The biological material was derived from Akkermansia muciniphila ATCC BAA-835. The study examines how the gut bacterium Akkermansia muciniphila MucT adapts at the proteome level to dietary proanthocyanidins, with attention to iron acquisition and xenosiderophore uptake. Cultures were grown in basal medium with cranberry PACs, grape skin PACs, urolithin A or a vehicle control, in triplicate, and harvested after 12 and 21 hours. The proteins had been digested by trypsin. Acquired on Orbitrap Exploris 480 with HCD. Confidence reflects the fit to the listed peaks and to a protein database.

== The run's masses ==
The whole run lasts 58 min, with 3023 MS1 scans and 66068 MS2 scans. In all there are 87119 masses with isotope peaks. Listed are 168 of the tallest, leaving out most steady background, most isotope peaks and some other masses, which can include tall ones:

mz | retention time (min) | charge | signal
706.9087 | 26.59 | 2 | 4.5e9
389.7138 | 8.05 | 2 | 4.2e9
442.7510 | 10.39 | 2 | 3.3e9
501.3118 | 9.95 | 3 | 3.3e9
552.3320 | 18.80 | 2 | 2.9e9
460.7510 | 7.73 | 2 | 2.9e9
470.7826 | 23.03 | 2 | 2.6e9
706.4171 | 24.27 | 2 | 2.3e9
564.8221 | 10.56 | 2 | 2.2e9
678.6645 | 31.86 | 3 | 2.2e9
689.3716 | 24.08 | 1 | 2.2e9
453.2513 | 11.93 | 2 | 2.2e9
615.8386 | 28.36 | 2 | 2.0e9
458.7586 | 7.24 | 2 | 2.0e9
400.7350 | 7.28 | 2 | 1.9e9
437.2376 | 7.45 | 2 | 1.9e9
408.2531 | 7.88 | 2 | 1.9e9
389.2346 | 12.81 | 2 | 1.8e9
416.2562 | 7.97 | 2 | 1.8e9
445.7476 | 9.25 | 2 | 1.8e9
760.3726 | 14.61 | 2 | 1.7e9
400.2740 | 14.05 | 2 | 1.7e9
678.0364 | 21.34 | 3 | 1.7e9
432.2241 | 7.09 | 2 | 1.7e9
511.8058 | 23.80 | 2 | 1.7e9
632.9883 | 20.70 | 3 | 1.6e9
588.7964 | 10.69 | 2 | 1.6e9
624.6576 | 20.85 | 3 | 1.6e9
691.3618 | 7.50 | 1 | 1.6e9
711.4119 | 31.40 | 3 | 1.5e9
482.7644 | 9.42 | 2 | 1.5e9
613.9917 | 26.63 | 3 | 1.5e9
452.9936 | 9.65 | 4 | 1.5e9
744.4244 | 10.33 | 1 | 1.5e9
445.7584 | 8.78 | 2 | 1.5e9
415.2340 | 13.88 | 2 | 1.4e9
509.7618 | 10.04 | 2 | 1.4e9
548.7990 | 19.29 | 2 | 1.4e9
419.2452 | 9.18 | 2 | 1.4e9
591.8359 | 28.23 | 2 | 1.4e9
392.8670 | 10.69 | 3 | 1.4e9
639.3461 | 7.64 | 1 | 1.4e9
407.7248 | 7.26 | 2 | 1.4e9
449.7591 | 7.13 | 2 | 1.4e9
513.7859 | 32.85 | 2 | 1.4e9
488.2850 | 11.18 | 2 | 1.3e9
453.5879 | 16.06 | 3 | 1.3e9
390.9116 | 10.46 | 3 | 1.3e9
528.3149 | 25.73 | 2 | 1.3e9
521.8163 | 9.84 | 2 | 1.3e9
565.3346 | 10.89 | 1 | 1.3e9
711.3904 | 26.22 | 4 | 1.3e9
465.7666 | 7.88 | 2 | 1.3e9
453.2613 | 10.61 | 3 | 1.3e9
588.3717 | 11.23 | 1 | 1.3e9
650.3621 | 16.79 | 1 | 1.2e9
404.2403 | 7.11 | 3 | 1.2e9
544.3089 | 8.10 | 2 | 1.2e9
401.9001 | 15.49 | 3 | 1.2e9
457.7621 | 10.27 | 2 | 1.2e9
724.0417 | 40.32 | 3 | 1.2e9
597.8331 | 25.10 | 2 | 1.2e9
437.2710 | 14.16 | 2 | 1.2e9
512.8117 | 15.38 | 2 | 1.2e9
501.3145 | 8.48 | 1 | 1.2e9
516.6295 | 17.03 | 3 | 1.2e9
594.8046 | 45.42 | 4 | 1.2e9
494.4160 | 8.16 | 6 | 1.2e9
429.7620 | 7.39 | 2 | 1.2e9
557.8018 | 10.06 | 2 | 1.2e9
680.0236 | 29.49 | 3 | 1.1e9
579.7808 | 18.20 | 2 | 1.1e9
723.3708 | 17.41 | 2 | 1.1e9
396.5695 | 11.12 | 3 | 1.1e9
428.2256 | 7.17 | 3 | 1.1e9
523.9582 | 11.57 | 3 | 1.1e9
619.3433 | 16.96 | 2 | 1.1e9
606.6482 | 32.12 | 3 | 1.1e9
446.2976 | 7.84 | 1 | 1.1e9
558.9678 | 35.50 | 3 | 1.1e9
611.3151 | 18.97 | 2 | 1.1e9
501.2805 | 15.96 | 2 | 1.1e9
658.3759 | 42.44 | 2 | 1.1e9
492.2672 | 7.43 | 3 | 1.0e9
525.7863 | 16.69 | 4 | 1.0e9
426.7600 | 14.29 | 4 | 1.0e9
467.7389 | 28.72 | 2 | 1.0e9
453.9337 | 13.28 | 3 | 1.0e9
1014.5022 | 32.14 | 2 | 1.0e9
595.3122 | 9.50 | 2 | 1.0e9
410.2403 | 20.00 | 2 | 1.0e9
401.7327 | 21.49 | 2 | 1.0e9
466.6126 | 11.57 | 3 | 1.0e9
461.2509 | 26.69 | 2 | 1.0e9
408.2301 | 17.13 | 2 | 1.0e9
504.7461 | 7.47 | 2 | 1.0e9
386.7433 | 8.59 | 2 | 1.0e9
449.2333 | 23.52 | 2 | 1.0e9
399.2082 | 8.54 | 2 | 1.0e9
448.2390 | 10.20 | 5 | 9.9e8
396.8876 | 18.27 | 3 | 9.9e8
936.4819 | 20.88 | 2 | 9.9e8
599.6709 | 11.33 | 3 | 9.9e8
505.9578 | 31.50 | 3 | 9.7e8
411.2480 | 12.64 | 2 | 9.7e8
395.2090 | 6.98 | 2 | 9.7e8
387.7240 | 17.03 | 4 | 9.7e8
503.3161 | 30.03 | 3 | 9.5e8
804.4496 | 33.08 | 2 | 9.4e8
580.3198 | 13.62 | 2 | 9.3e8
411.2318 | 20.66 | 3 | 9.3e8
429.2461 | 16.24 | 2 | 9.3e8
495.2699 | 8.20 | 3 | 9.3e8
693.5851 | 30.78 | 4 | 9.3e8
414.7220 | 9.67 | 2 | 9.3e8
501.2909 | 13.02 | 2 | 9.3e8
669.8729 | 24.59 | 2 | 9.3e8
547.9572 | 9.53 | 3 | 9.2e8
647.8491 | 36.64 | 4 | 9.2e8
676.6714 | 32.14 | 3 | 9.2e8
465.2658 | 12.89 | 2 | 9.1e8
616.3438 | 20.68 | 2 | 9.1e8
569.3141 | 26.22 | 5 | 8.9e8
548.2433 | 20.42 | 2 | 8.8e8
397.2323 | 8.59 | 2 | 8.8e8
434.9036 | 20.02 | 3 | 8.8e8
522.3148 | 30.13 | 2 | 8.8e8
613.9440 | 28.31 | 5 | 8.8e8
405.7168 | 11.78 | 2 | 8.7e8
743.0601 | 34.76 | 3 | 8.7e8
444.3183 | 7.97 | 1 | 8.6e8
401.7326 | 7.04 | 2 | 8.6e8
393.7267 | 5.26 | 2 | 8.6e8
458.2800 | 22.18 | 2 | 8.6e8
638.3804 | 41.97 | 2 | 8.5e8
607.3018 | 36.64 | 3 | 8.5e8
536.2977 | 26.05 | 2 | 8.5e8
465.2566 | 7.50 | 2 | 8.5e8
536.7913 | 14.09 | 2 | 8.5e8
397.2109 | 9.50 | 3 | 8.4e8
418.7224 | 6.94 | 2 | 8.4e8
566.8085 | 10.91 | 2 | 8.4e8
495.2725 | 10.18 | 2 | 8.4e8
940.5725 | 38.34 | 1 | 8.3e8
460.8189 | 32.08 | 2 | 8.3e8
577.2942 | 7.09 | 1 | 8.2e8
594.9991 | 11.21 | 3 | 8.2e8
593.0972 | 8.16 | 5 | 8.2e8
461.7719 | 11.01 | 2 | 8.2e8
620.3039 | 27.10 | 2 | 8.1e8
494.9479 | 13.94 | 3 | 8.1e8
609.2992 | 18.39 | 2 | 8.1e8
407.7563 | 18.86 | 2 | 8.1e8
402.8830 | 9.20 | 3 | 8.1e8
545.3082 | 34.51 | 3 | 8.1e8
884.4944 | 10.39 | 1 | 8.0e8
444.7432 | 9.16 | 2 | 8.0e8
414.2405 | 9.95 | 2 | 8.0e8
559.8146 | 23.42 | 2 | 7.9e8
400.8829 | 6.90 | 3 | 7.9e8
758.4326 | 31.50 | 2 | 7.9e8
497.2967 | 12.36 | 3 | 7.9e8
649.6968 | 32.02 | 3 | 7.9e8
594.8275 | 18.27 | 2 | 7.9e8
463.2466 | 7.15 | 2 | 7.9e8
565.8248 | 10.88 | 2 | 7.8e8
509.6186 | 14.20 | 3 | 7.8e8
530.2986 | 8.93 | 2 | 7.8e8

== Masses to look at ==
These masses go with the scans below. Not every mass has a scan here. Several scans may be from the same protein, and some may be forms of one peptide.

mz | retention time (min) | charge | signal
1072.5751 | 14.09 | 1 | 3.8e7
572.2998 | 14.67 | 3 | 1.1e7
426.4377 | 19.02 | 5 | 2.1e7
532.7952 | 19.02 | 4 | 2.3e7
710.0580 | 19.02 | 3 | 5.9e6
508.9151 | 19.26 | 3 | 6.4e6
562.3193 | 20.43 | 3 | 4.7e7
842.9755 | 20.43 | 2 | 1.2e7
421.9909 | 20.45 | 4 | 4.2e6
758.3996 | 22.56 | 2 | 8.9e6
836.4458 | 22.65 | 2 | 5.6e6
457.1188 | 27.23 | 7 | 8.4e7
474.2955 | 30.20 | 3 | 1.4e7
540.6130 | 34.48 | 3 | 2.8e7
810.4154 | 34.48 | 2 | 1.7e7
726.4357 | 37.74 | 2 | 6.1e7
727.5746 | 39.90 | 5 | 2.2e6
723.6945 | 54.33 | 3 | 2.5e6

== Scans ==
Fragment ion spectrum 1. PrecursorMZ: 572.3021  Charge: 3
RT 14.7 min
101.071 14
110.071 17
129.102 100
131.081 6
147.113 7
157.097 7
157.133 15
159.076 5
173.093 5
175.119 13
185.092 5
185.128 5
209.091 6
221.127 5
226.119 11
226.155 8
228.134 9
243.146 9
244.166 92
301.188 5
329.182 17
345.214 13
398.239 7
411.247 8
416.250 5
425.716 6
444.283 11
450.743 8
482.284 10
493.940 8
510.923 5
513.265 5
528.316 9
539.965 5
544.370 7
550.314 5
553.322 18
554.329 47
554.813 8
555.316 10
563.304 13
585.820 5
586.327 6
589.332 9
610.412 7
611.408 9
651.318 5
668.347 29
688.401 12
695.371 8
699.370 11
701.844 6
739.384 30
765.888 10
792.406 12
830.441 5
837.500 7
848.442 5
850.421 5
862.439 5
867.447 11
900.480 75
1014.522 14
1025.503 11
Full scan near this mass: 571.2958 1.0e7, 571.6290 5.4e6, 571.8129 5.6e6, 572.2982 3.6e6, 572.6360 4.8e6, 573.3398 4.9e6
Marked peaks: 175.119 [y1] | 411.247 [y3] | 482.284 [y4] | 553.322 [y5] | 668.347 [y6] | 739.384 [y7] | 867.447 [y8] | 1025.503 [y10] | 513.265 [y10²⁺] | 651.318 [y12²⁺] | 701.844 [y13²⁺] | 765.888 [y14²⁺] | 185.128 [b2] | 848.442 [b8] | 850.421 [y8-NH3] | 425.716 [y8-NH3²⁺] | 830.441 [b8-H2O] | 157.133 [a2] | 101.071 [imm Q] | 110.071 [imm H]
Proposed peptides:
* ALKTFEGTQADAAHVR | 99%
Probably mixed in: KNPDVAELTR (2+, m/z 571.81): 243.146 [b2] | 589.332 [y5] | 688.401 [y6] | 900.480 [y8] | 1014.522 [y9]

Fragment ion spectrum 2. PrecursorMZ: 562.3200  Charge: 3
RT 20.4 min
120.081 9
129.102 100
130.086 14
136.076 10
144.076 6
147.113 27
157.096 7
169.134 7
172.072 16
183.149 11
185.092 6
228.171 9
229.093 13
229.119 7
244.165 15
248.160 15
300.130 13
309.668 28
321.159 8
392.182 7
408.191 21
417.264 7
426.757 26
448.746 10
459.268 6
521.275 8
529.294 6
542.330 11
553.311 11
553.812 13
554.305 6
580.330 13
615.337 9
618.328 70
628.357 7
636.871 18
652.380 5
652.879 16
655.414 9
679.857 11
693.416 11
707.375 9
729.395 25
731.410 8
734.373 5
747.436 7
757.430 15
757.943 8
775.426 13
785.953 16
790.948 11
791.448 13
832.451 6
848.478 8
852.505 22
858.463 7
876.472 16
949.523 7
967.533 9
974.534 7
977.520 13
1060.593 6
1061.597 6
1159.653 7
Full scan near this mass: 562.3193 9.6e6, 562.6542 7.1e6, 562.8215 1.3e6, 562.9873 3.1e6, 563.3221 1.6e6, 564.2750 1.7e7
Marked peaks: 147.113 [y1] | 852.505 [y7] | 426.757 [y7²⁺] | 967.533 [y8] | 615.337 [y10²⁺] | 679.857 [y11²⁺] | 729.395 [y12²⁺] | 529.294 [y13³⁺] | 228.171 [b2] | 129.102 [y1-H2O] | 130.086 [y1-NH3] | 949.523 [y8-H2O] | 136.076 [imm Y]
Proposed peptides:
* VKVEYVDPLRQPNK | 90%

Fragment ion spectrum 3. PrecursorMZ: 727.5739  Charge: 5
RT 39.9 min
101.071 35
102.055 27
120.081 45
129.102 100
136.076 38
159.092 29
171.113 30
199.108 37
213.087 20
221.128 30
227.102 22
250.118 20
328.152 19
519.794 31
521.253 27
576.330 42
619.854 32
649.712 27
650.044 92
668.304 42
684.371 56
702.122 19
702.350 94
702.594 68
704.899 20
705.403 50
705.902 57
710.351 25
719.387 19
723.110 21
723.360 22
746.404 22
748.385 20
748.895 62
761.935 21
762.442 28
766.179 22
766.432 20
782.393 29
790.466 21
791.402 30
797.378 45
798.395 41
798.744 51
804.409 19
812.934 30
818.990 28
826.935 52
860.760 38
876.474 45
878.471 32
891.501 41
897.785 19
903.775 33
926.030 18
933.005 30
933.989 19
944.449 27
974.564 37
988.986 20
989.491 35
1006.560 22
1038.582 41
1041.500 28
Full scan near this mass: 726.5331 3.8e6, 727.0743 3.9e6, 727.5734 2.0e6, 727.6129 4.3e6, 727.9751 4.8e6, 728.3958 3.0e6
Marked peaks: 576.330 [y5] | 790.466 [y7] | 1038.582 [y9] | 519.794 [y9²⁺] | 619.854 [y11²⁺] | 684.371 [y12²⁺] | 748.895 [y13²⁺] | 812.934 [y14²⁺] | 791.402 [b14²⁺] | 804.409 [y14-NH3²⁺] | 782.393 [b14-H2O²⁺] | 101.071 [imm Q] | 102.055 [imm E] | 120.081 [imm F] | 136.076 [imm Y]
Proposed peptides:
* KIYIAADKSNFNESLSNNQEESIFTTLGKICR | 90%
Probably mixed in: TPEWFGVIDSWKKQYPFSYEDRK (4+, m/z 727.36): 199.108 [b2] | 328.152 [b3] | 710.351 [y5] | 797.378 [y6] | 944.449 [y7] | 1041.500 [y8]

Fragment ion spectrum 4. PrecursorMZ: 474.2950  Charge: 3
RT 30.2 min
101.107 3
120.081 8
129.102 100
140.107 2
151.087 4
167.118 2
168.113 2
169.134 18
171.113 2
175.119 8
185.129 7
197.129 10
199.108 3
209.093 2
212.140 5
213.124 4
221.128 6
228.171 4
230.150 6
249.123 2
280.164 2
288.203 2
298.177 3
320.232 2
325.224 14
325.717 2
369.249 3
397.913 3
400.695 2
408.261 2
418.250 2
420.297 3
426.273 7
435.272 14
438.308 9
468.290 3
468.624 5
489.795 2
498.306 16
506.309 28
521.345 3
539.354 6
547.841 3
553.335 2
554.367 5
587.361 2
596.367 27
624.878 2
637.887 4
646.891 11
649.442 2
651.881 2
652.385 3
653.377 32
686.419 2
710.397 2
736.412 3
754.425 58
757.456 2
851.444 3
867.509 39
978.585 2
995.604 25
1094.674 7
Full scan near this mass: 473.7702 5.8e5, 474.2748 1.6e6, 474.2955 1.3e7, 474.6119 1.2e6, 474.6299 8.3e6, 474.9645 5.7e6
Marked peaks: 175.119 [y1] | 288.203 [y2] | 435.272 [y3] | 506.309 [y4] | 653.377 [y5] | 754.425 [y6] | 867.509 [y7] | 995.604 [y8] | 498.306 [y8²⁺] | 1094.674 [y9] | 547.841 [y9²⁺] | 596.367 [y10²⁺] | 397.913 [y10³⁺] | 646.891 [y11²⁺] | 230.150 [b2] | 426.273 [b4] | 554.367 [b5] | 418.250 [y3-NH3] | 736.412 [y6-H2O] | 978.585 [y8-NH3] | 489.795 [y8-NH3²⁺] | 587.361 [y10-H2O²⁺] | 637.887 [y11-H2O²⁺] | 212.140 [b2-H2O] | 213.124 [b2-NH3] | 408.261 [b4-H2O] | 649.442 [b6-H2O] | 325.224 [b6-H2O²⁺] | 325.717 [b6-NH3²⁺] | 101.107 [a1] | 468.290 [p-H2O³⁺] | 468.624 [p-NH3³⁺] | 169.134 [int(PV-CO)] | 171.113 [int(TP-CO)] | 197.129 [int(PV)] | 199.108 [int(TP)] | 221.128 [int(TF-CO)] | 228.171 [int(VK)] | 249.123 [int(TF)] | 280.164 [int(TPV-H2O)] | 298.177 [int(TPV)] | 438.308 [int(PVKI)] | 539.354 [int(PVKIT)] | 120.081 [imm F]
Proposed peptides:
* KTPVKITFAFLR | 99%

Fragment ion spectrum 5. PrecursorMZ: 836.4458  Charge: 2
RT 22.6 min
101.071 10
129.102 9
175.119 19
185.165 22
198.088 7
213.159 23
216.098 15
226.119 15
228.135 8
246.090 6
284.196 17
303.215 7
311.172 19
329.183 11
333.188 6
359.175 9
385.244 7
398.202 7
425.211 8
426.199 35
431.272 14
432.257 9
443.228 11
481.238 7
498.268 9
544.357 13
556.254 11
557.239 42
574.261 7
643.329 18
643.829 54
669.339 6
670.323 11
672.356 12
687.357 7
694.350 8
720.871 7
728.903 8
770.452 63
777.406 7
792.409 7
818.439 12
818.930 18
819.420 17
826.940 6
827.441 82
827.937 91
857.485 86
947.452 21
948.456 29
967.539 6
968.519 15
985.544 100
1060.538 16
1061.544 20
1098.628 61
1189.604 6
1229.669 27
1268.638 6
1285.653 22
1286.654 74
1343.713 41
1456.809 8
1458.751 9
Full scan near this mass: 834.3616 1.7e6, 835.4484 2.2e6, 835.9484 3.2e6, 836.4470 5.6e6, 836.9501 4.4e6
Marked peaks: 175.119 [y1] | 303.215 [y2] | 431.272 [y3] | 544.357 [y4] | 770.452 [y6] | 857.485 [y7] | 985.544 [y8] | 1098.628 [y9] | 1229.669 [y10] | 1343.713 [y11] | 672.356 [y11²⁺] | 728.903 [y12²⁺] | 216.098 [b2] | 329.183 [b3] | 443.228 [b4] | 574.261 [b5] | 687.357 [b6] | 967.539 [y8-H2O] | 968.519 [y8-NH3] | 198.088 [b2-H2O] | 311.172 [b3-H2O] | 425.211 [b4-H2O] | 426.199 [b4-NH3] | 556.254 [b5-H2O] | 557.239 [b5-NH3] | 669.339 [b6-H2O] | 670.323 [b6-NH3] | 101.071 [a1] | 827.441 [p-H2O²⁺] | 827.937 [p-NH3²⁺] | 228.135 [int(IN)] | 246.090 [int(NM)] | 359.175 [int(INM)]
Proposed peptides:
* QSINMLQSPEIQKR | 99%

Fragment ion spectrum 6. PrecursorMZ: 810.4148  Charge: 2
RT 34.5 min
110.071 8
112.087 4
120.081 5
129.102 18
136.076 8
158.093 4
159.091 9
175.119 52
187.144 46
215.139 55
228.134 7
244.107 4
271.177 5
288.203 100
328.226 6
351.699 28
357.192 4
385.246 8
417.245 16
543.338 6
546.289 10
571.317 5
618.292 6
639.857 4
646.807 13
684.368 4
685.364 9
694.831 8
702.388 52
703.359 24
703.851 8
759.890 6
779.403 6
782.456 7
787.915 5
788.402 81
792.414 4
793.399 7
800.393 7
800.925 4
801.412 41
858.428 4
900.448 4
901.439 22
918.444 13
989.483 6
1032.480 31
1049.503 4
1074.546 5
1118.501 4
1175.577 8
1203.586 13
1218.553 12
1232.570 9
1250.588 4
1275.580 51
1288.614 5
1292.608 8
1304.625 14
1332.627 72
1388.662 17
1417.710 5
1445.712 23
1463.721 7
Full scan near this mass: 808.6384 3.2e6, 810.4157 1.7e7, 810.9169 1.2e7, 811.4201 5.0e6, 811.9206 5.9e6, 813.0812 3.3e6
Marked peaks: 175.119 [y1] | 288.203 [y2] | 417.245 [y3] | 546.289 [y4] | 702.388 [y5] | 1049.503 [y8] | 618.292 [y9²⁺] | 1292.608 [y10] | 646.807 [y10²⁺] | 759.890 [y12²⁺] | 215.139 [b2] | 328.226 [b3] | 385.246 [b4] | 918.444 [b8] | 1074.546 [b9] | 1203.586 [b10] | 1332.627 [b11] | 1445.712 [b12] | 158.093 [y1-NH3] | 271.177 [y2-NH3] | 685.364 [y5-NH3] | 800.393 [y6-NH3] | 900.448 [y7-H2O] | 901.439 [y7-NH3] | 1032.480 [y8-NH3] | 1218.553 [y9-NH3] | 1275.580 [y10-NH3] | 1388.662 [y11-NH3] | 694.831 [y11-NH3²⁺] | 187.144 [a2] | 1304.625 [a11] | 1417.710 [a12] | 801.412 [p-H2O²⁺] | 244.107 [int(GW)] | 357.192 [int(IGW)] | 112.087 [imm R-NH3] | 159.091 [imm W]
Proposed peptides:
* TLIGWMTDREELR | 99%

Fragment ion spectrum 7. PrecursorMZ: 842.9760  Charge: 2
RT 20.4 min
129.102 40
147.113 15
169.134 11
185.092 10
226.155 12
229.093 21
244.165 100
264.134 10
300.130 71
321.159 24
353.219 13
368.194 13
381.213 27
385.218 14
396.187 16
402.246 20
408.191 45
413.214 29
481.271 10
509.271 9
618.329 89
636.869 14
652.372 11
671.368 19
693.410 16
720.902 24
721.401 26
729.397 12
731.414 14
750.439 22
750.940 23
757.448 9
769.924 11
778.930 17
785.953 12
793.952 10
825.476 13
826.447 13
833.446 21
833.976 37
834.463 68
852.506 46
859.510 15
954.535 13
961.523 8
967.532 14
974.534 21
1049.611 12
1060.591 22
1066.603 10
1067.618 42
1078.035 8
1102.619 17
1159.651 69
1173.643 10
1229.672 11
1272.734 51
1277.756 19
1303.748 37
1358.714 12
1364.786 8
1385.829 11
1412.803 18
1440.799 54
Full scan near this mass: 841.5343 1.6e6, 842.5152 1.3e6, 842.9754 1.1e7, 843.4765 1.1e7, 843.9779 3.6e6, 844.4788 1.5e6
The same neutral mass as scan 2, in a different charge state and at about the same time. Recurring here: that scan's y1, y7, y8 and y12²⁺.
Marked peaks: 147.113 [y1] | 852.506 [y7] | 967.532 [y8] | 1066.603 [y9] | 1229.672 [y10] | 1358.714 [y11] | 729.397 [y12²⁺] | 833.446 [b7] | 769.924 [b13²⁺] | 129.102 [y1-H2O] | 833.976 [p-H2O²⁺] | 834.463 [p-NH3²⁺]
Proposed peptides:
* VKVEYVDPLRQPNK | 85%
* VKVEYVDPLRQNPK | 10%

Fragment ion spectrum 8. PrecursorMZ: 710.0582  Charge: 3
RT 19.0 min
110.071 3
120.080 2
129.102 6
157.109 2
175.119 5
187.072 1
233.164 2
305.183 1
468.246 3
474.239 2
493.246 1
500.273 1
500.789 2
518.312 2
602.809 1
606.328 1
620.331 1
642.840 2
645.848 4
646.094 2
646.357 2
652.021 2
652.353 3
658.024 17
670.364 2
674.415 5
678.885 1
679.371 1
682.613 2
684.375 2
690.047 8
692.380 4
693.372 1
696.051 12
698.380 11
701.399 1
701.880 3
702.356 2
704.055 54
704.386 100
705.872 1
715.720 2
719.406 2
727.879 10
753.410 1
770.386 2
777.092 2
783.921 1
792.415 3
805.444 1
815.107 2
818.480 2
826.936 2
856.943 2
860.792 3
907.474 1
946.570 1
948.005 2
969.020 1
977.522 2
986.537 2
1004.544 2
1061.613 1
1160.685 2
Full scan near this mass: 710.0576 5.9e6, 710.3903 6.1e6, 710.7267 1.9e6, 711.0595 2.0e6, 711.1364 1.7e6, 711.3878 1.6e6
Marked peaks: 175.119 [y1] | 518.312 [y4] | 674.415 [y5] | 500.789 [b8²⁺] | 670.364 [b11²⁺] | 727.879 [b12²⁺] | 977.522 [b16²⁺] | 157.109 [y1-H2O] | 969.020 [b16-NH3²⁺] | 233.164 [a2] | 704.055 [p-H2O³⁺] | 704.386 [p-NH3³⁺] | 120.080 [imm F]
Proposed peptides:
* FLREQGLRPQNDRVMLR | 90%

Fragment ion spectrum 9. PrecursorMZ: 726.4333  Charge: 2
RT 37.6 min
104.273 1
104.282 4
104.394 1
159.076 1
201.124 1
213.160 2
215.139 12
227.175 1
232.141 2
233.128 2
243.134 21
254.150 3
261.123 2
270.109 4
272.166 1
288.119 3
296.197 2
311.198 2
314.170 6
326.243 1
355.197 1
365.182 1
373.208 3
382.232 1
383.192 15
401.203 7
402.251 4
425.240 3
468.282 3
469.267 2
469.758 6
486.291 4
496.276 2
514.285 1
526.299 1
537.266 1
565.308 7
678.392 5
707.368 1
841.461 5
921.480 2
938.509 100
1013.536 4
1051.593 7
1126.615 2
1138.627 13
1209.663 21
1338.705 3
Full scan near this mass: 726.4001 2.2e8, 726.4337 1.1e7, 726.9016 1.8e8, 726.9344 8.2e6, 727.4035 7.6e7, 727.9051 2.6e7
Marked peaks: 272.166 [y2] | 1013.536 [y9] | 1126.615 [y10] | 213.160 [b2] | 326.243 [b3] | 938.509 [y8-H2O] | 469.758 [y8-H2O²⁺]
Proposed peptides:
* LVLLGNTDLLQPR | 90%
Probably mixed in: IEASLPYIYGIGR (2+, m/z 726.40): 232.141 [y2] | 243.134 [b2] | 314.170 [b3] | 401.203 [b4] | 514.285 [b5] | 565.308 [y5] | 678.392 [y6] | 841.461 [y7] | 1051.593 [y9] | 1138.627 [y10] | 1209.663 [y11] | 1338.705 [y12]

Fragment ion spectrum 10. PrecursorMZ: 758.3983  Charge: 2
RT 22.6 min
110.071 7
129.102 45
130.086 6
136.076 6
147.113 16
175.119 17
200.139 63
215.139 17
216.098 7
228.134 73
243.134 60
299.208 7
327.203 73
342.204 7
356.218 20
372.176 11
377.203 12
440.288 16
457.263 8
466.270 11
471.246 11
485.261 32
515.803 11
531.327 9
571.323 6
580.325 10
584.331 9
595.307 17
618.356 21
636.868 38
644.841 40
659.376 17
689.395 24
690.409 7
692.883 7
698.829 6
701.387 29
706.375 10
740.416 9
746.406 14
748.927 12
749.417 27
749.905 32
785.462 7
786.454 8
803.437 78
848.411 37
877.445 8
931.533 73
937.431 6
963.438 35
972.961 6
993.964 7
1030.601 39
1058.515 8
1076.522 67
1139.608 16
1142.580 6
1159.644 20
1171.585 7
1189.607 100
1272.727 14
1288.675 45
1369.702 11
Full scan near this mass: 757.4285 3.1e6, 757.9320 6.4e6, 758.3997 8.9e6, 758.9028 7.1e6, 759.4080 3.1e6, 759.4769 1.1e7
Marked peaks: 147.113 [y1] | 377.203 [y3] | 848.411 [y7] | 963.438 [y8] | 1076.522 [y9] | 1189.607 [y10] | 595.307 [y10²⁺] | 1288.675 [y11] | 644.841 [y11²⁺] | 701.387 [y12²⁺] | 228.134 [b2] | 327.203 [b3] | 440.288 [b4] | 1139.608 [b10] | 1369.702 [b12] | 129.102 [y1-H2O] | 130.086 [y1-NH3] | 1058.515 [y9-H2O] | 200.139 [a2] | 299.208 [a3] | 342.204 [int(IID)]
Proposed peptides:
* NLVIIDAREDTEK | 90%

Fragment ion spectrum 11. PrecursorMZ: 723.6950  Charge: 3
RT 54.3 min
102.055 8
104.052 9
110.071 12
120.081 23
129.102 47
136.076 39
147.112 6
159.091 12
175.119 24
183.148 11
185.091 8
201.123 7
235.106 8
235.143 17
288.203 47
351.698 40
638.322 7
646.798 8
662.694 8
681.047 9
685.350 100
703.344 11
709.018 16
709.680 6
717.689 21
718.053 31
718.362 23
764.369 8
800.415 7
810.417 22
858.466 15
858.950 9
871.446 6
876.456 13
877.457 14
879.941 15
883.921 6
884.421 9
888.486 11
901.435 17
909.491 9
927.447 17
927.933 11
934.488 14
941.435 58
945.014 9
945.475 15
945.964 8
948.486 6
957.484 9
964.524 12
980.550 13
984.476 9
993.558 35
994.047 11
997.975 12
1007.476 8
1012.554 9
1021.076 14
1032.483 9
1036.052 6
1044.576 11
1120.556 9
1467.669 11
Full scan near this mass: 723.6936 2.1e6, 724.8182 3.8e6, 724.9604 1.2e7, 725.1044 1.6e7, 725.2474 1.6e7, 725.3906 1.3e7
Against scan 6, the neutral mass is about 549.25 Da heavier. Recurring here: that scan's y1, y2 and y10²⁺. Moved by the same mass: scan 6's b2 to 764.369 (b6 here), b3 to 877.457 (b7 here), b4 to 934.488 (b8 here), b8 to 1467.669 (b12 here).
Marked peaks: 175.119 [y1] | 288.203 [y2] | 351.698 [y5²⁺] | 646.798 [y10²⁺] | 703.344 [y11²⁺] | 810.417 [y13²⁺] | 764.369 [b6] | 877.457 [b7] | 934.488 [b8] | 1120.556 [b9] | 1467.669 [b12] | 941.435 [b15²⁺] | 997.975 [b16²⁺] | 685.350 [y5-NH3] | 901.435 [y7-NH3] | 1032.483 [y8-NH3] | 879.941 [y14-NH3²⁺] | 945.475 [y15-NH3²⁺] | 235.106 [a2] | 717.689 [p-H2O³⁺] | 102.055 [imm E] | 104.052 [imm M] | 120.081 [imm F] | 159.091 [imm W]
Proposed peptides:
* DFMRTLIGWMTDREELR | 99%

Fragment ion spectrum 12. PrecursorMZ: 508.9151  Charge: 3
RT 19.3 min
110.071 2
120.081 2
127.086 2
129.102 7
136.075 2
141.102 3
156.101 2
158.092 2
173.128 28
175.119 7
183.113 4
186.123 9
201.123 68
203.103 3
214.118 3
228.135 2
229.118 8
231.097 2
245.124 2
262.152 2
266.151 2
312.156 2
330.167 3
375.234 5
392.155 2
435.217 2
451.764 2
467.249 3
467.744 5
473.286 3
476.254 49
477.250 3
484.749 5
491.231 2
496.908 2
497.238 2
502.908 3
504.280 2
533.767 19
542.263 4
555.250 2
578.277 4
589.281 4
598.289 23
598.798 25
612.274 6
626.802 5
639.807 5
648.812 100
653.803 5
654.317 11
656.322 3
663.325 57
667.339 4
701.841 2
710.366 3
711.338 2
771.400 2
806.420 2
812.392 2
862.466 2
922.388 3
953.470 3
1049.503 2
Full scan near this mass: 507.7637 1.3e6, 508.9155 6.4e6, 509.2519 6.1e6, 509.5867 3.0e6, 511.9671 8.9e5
Marked peaks: 175.119 [y1] | 262.152 [y2] | 375.234 [y3] | 504.280 [y4] | 667.339 [y5] | 476.254 [y7²⁺] | 533.767 [y8²⁺] | 598.289 [y9²⁺] | 648.812 [y10²⁺] | 229.118 [b2] | 330.167 [b3] | 158.092 [y1-NH3] | 245.124 [y2-NH3] | 806.420 [y6-NH3] | 467.249 [y7-H2O²⁺] | 467.744 [y7-NH3²⁺] | 1049.503 [y8-NH3] | 589.281 [y9-H2O²⁺] | 639.807 [y10-H2O²⁺] | 312.156 [b3-H2O] | 201.123 [a2] | 502.908 [p-H2O³⁺] | 203.103 [int(TE-CO)] | 231.097 [int(TE)] | 136.075 [imm Y]
Proposed peptides:
* DLTEDQRYEISR | 99%

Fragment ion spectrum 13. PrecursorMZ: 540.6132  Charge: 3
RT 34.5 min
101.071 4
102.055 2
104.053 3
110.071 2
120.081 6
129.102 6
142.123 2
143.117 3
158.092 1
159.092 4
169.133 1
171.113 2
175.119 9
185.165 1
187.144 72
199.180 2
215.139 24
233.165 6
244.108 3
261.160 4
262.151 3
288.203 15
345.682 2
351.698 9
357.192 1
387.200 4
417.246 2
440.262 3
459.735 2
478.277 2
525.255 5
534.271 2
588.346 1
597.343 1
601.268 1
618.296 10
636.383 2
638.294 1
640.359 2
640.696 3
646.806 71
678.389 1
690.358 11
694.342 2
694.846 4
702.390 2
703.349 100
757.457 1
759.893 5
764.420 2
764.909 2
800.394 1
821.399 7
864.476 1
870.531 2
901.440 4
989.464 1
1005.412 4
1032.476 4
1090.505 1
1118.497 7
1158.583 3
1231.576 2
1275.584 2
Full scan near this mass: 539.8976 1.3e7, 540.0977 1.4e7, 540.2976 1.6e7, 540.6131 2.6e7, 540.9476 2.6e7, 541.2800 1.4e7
Same neutral mass as scan 6, in a different charge state and at about the same time. Shared peaks include scan 6's b2, y1, y2, y3, y5, y9²⁺, y10²⁺ and y12²⁺.
Marked peaks: 175.119 [y1] | 288.203 [y2] | 417.246 [y3] | 702.390 [y5] | 351.698 [y5²⁺] | 459.735 [y7²⁺] | 525.255 [y8²⁺] | 618.296 [y9²⁺] | 646.806 [y10²⁺] | 703.349 [y11²⁺] | 759.893 [y12²⁺] | 215.139 [b2] | 158.092 [y1-NH3] | 800.394 [y6-NH3] | 901.440 [y7-NH3] | 1032.476 [y8-NH3] | 1275.584 [y10-NH3] | 638.294 [y10-NH3²⁺] | 694.342 [y11-H2O²⁺] | 187.144 [a2] | 143.117 [int(IG-CO)] | 171.113 [int(IG)] | 244.108 [int(GW)] | 357.192 [int(IGW)] | 102.055 [imm E] | 104.053 [imm M] | 159.092 [imm W]
Proposed peptides:
* TLIGWMTDREELR | 99%
Probably mixed in: SRPVPVKEAAALYRLHELMFPDR (5+, m/z 539.90): 387.200 [y3] | 440.262 [b4] | 534.271 [y4] | 636.383 [b6]

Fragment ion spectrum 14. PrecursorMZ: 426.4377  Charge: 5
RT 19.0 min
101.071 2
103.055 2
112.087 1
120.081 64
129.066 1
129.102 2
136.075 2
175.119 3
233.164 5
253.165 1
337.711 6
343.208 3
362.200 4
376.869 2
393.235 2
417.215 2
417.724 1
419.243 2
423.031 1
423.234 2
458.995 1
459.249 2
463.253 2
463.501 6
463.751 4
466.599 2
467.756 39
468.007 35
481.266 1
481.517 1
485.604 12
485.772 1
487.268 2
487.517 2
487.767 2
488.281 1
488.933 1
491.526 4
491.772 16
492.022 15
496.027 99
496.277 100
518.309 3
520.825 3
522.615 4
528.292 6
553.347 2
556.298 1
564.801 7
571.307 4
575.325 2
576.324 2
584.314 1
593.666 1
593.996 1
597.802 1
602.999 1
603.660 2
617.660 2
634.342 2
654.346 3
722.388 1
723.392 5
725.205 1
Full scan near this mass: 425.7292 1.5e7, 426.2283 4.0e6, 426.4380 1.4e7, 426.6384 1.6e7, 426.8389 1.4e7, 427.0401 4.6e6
Marked peaks: 175.119 [y1] | 419.243 [y3] | 518.309 [y4] | 337.711 [y5²⁺] | 564.801 [y9²⁺] | 376.869 [y9³⁺] | 466.599 [y11³⁺] | 485.604 [y12³⁺] | 528.292 [y13³⁺] | 571.307 [y14³⁺] | 634.342 [y10-NH3²⁺] | 233.164 [a2] | 423.031 [p-NH3⁵⁺] | 101.071 [imm Q] | 112.087 [imm R-NH3] | 120.081 [imm F] | 423.234 [p-NH3⁵⁺ M+1]
Proposed peptides:
* FLREQGLRPQNDRVMLR | 99%

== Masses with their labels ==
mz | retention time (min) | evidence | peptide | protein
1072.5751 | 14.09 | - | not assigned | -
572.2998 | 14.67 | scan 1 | ALKTFEGTQADAAHVR | DUF7088 domain-containing protein (B2UL63)
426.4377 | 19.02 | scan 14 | FLREQGLRPQNDRVMLR | DUF7088 domain-containing protein (B2UL63)
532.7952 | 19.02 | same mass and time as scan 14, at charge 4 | FLREQGLRPQNDRVMLR | DUF7088 domain-containing protein (B2UL63)
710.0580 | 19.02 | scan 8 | FLREQGLRPQNDRVMLR | DUF7088 domain-containing protein (B2UL63)
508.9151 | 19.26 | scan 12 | DLTEDQRYEISR | DUF7088 domain-containing protein (B2UL63)
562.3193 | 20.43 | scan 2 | VKVEYVDPLRQPNK | DUF7088 domain-containing protein (B2UL63)
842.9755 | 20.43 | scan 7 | VKVEYVDPLRQPNK | DUF7088 domain-containing protein (B2UL63)
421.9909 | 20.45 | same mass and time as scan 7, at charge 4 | VKVEYVDPLRQPNK | DUF7088 domain-containing protein (B2UL63)
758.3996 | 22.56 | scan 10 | NLVIIDAREDTEK | DUF7088 domain-containing protein (B2UL63)
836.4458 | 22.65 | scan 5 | QSINMLQSPEIQKR | DUF7088 domain-containing protein (B2UL63)
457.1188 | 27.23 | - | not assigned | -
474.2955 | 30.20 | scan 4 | KTPVKITFAFLR | DUF7088 domain-containing protein (B2UL63)
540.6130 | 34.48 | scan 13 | TLIGWMTDREELR | DUF7088 domain-containing protein (B2UL63)
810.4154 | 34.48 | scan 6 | TLIGWMTDREELR | DUF7088 domain-containing protein (B2UL63)
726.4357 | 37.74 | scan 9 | LVLLGNTDLLQPR | DUF7088 domain-containing protein (B2UL63)
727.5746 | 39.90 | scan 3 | KIYIAADKSNFNESLSNNQEESIFTTLGKICR | DUF7088 domain-containing protein (B2UL63)
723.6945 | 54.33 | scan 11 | DFMRTLIGWMTDREELR | DUF7088 domain-containing protein (B2UL63)

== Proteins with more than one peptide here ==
- Scans 1, 2, 3, 4, 5, 6, 7, 8, 9, 10, 11, 12, 13 and 14: 11 peptides of DUF7088 domain-containing protein (Amuc_0005, B2UL63). These scans cover residues 54-91, 114-127, 142-170, 214-245, 314-330, 440-452 and 460-476 of its 523 residues.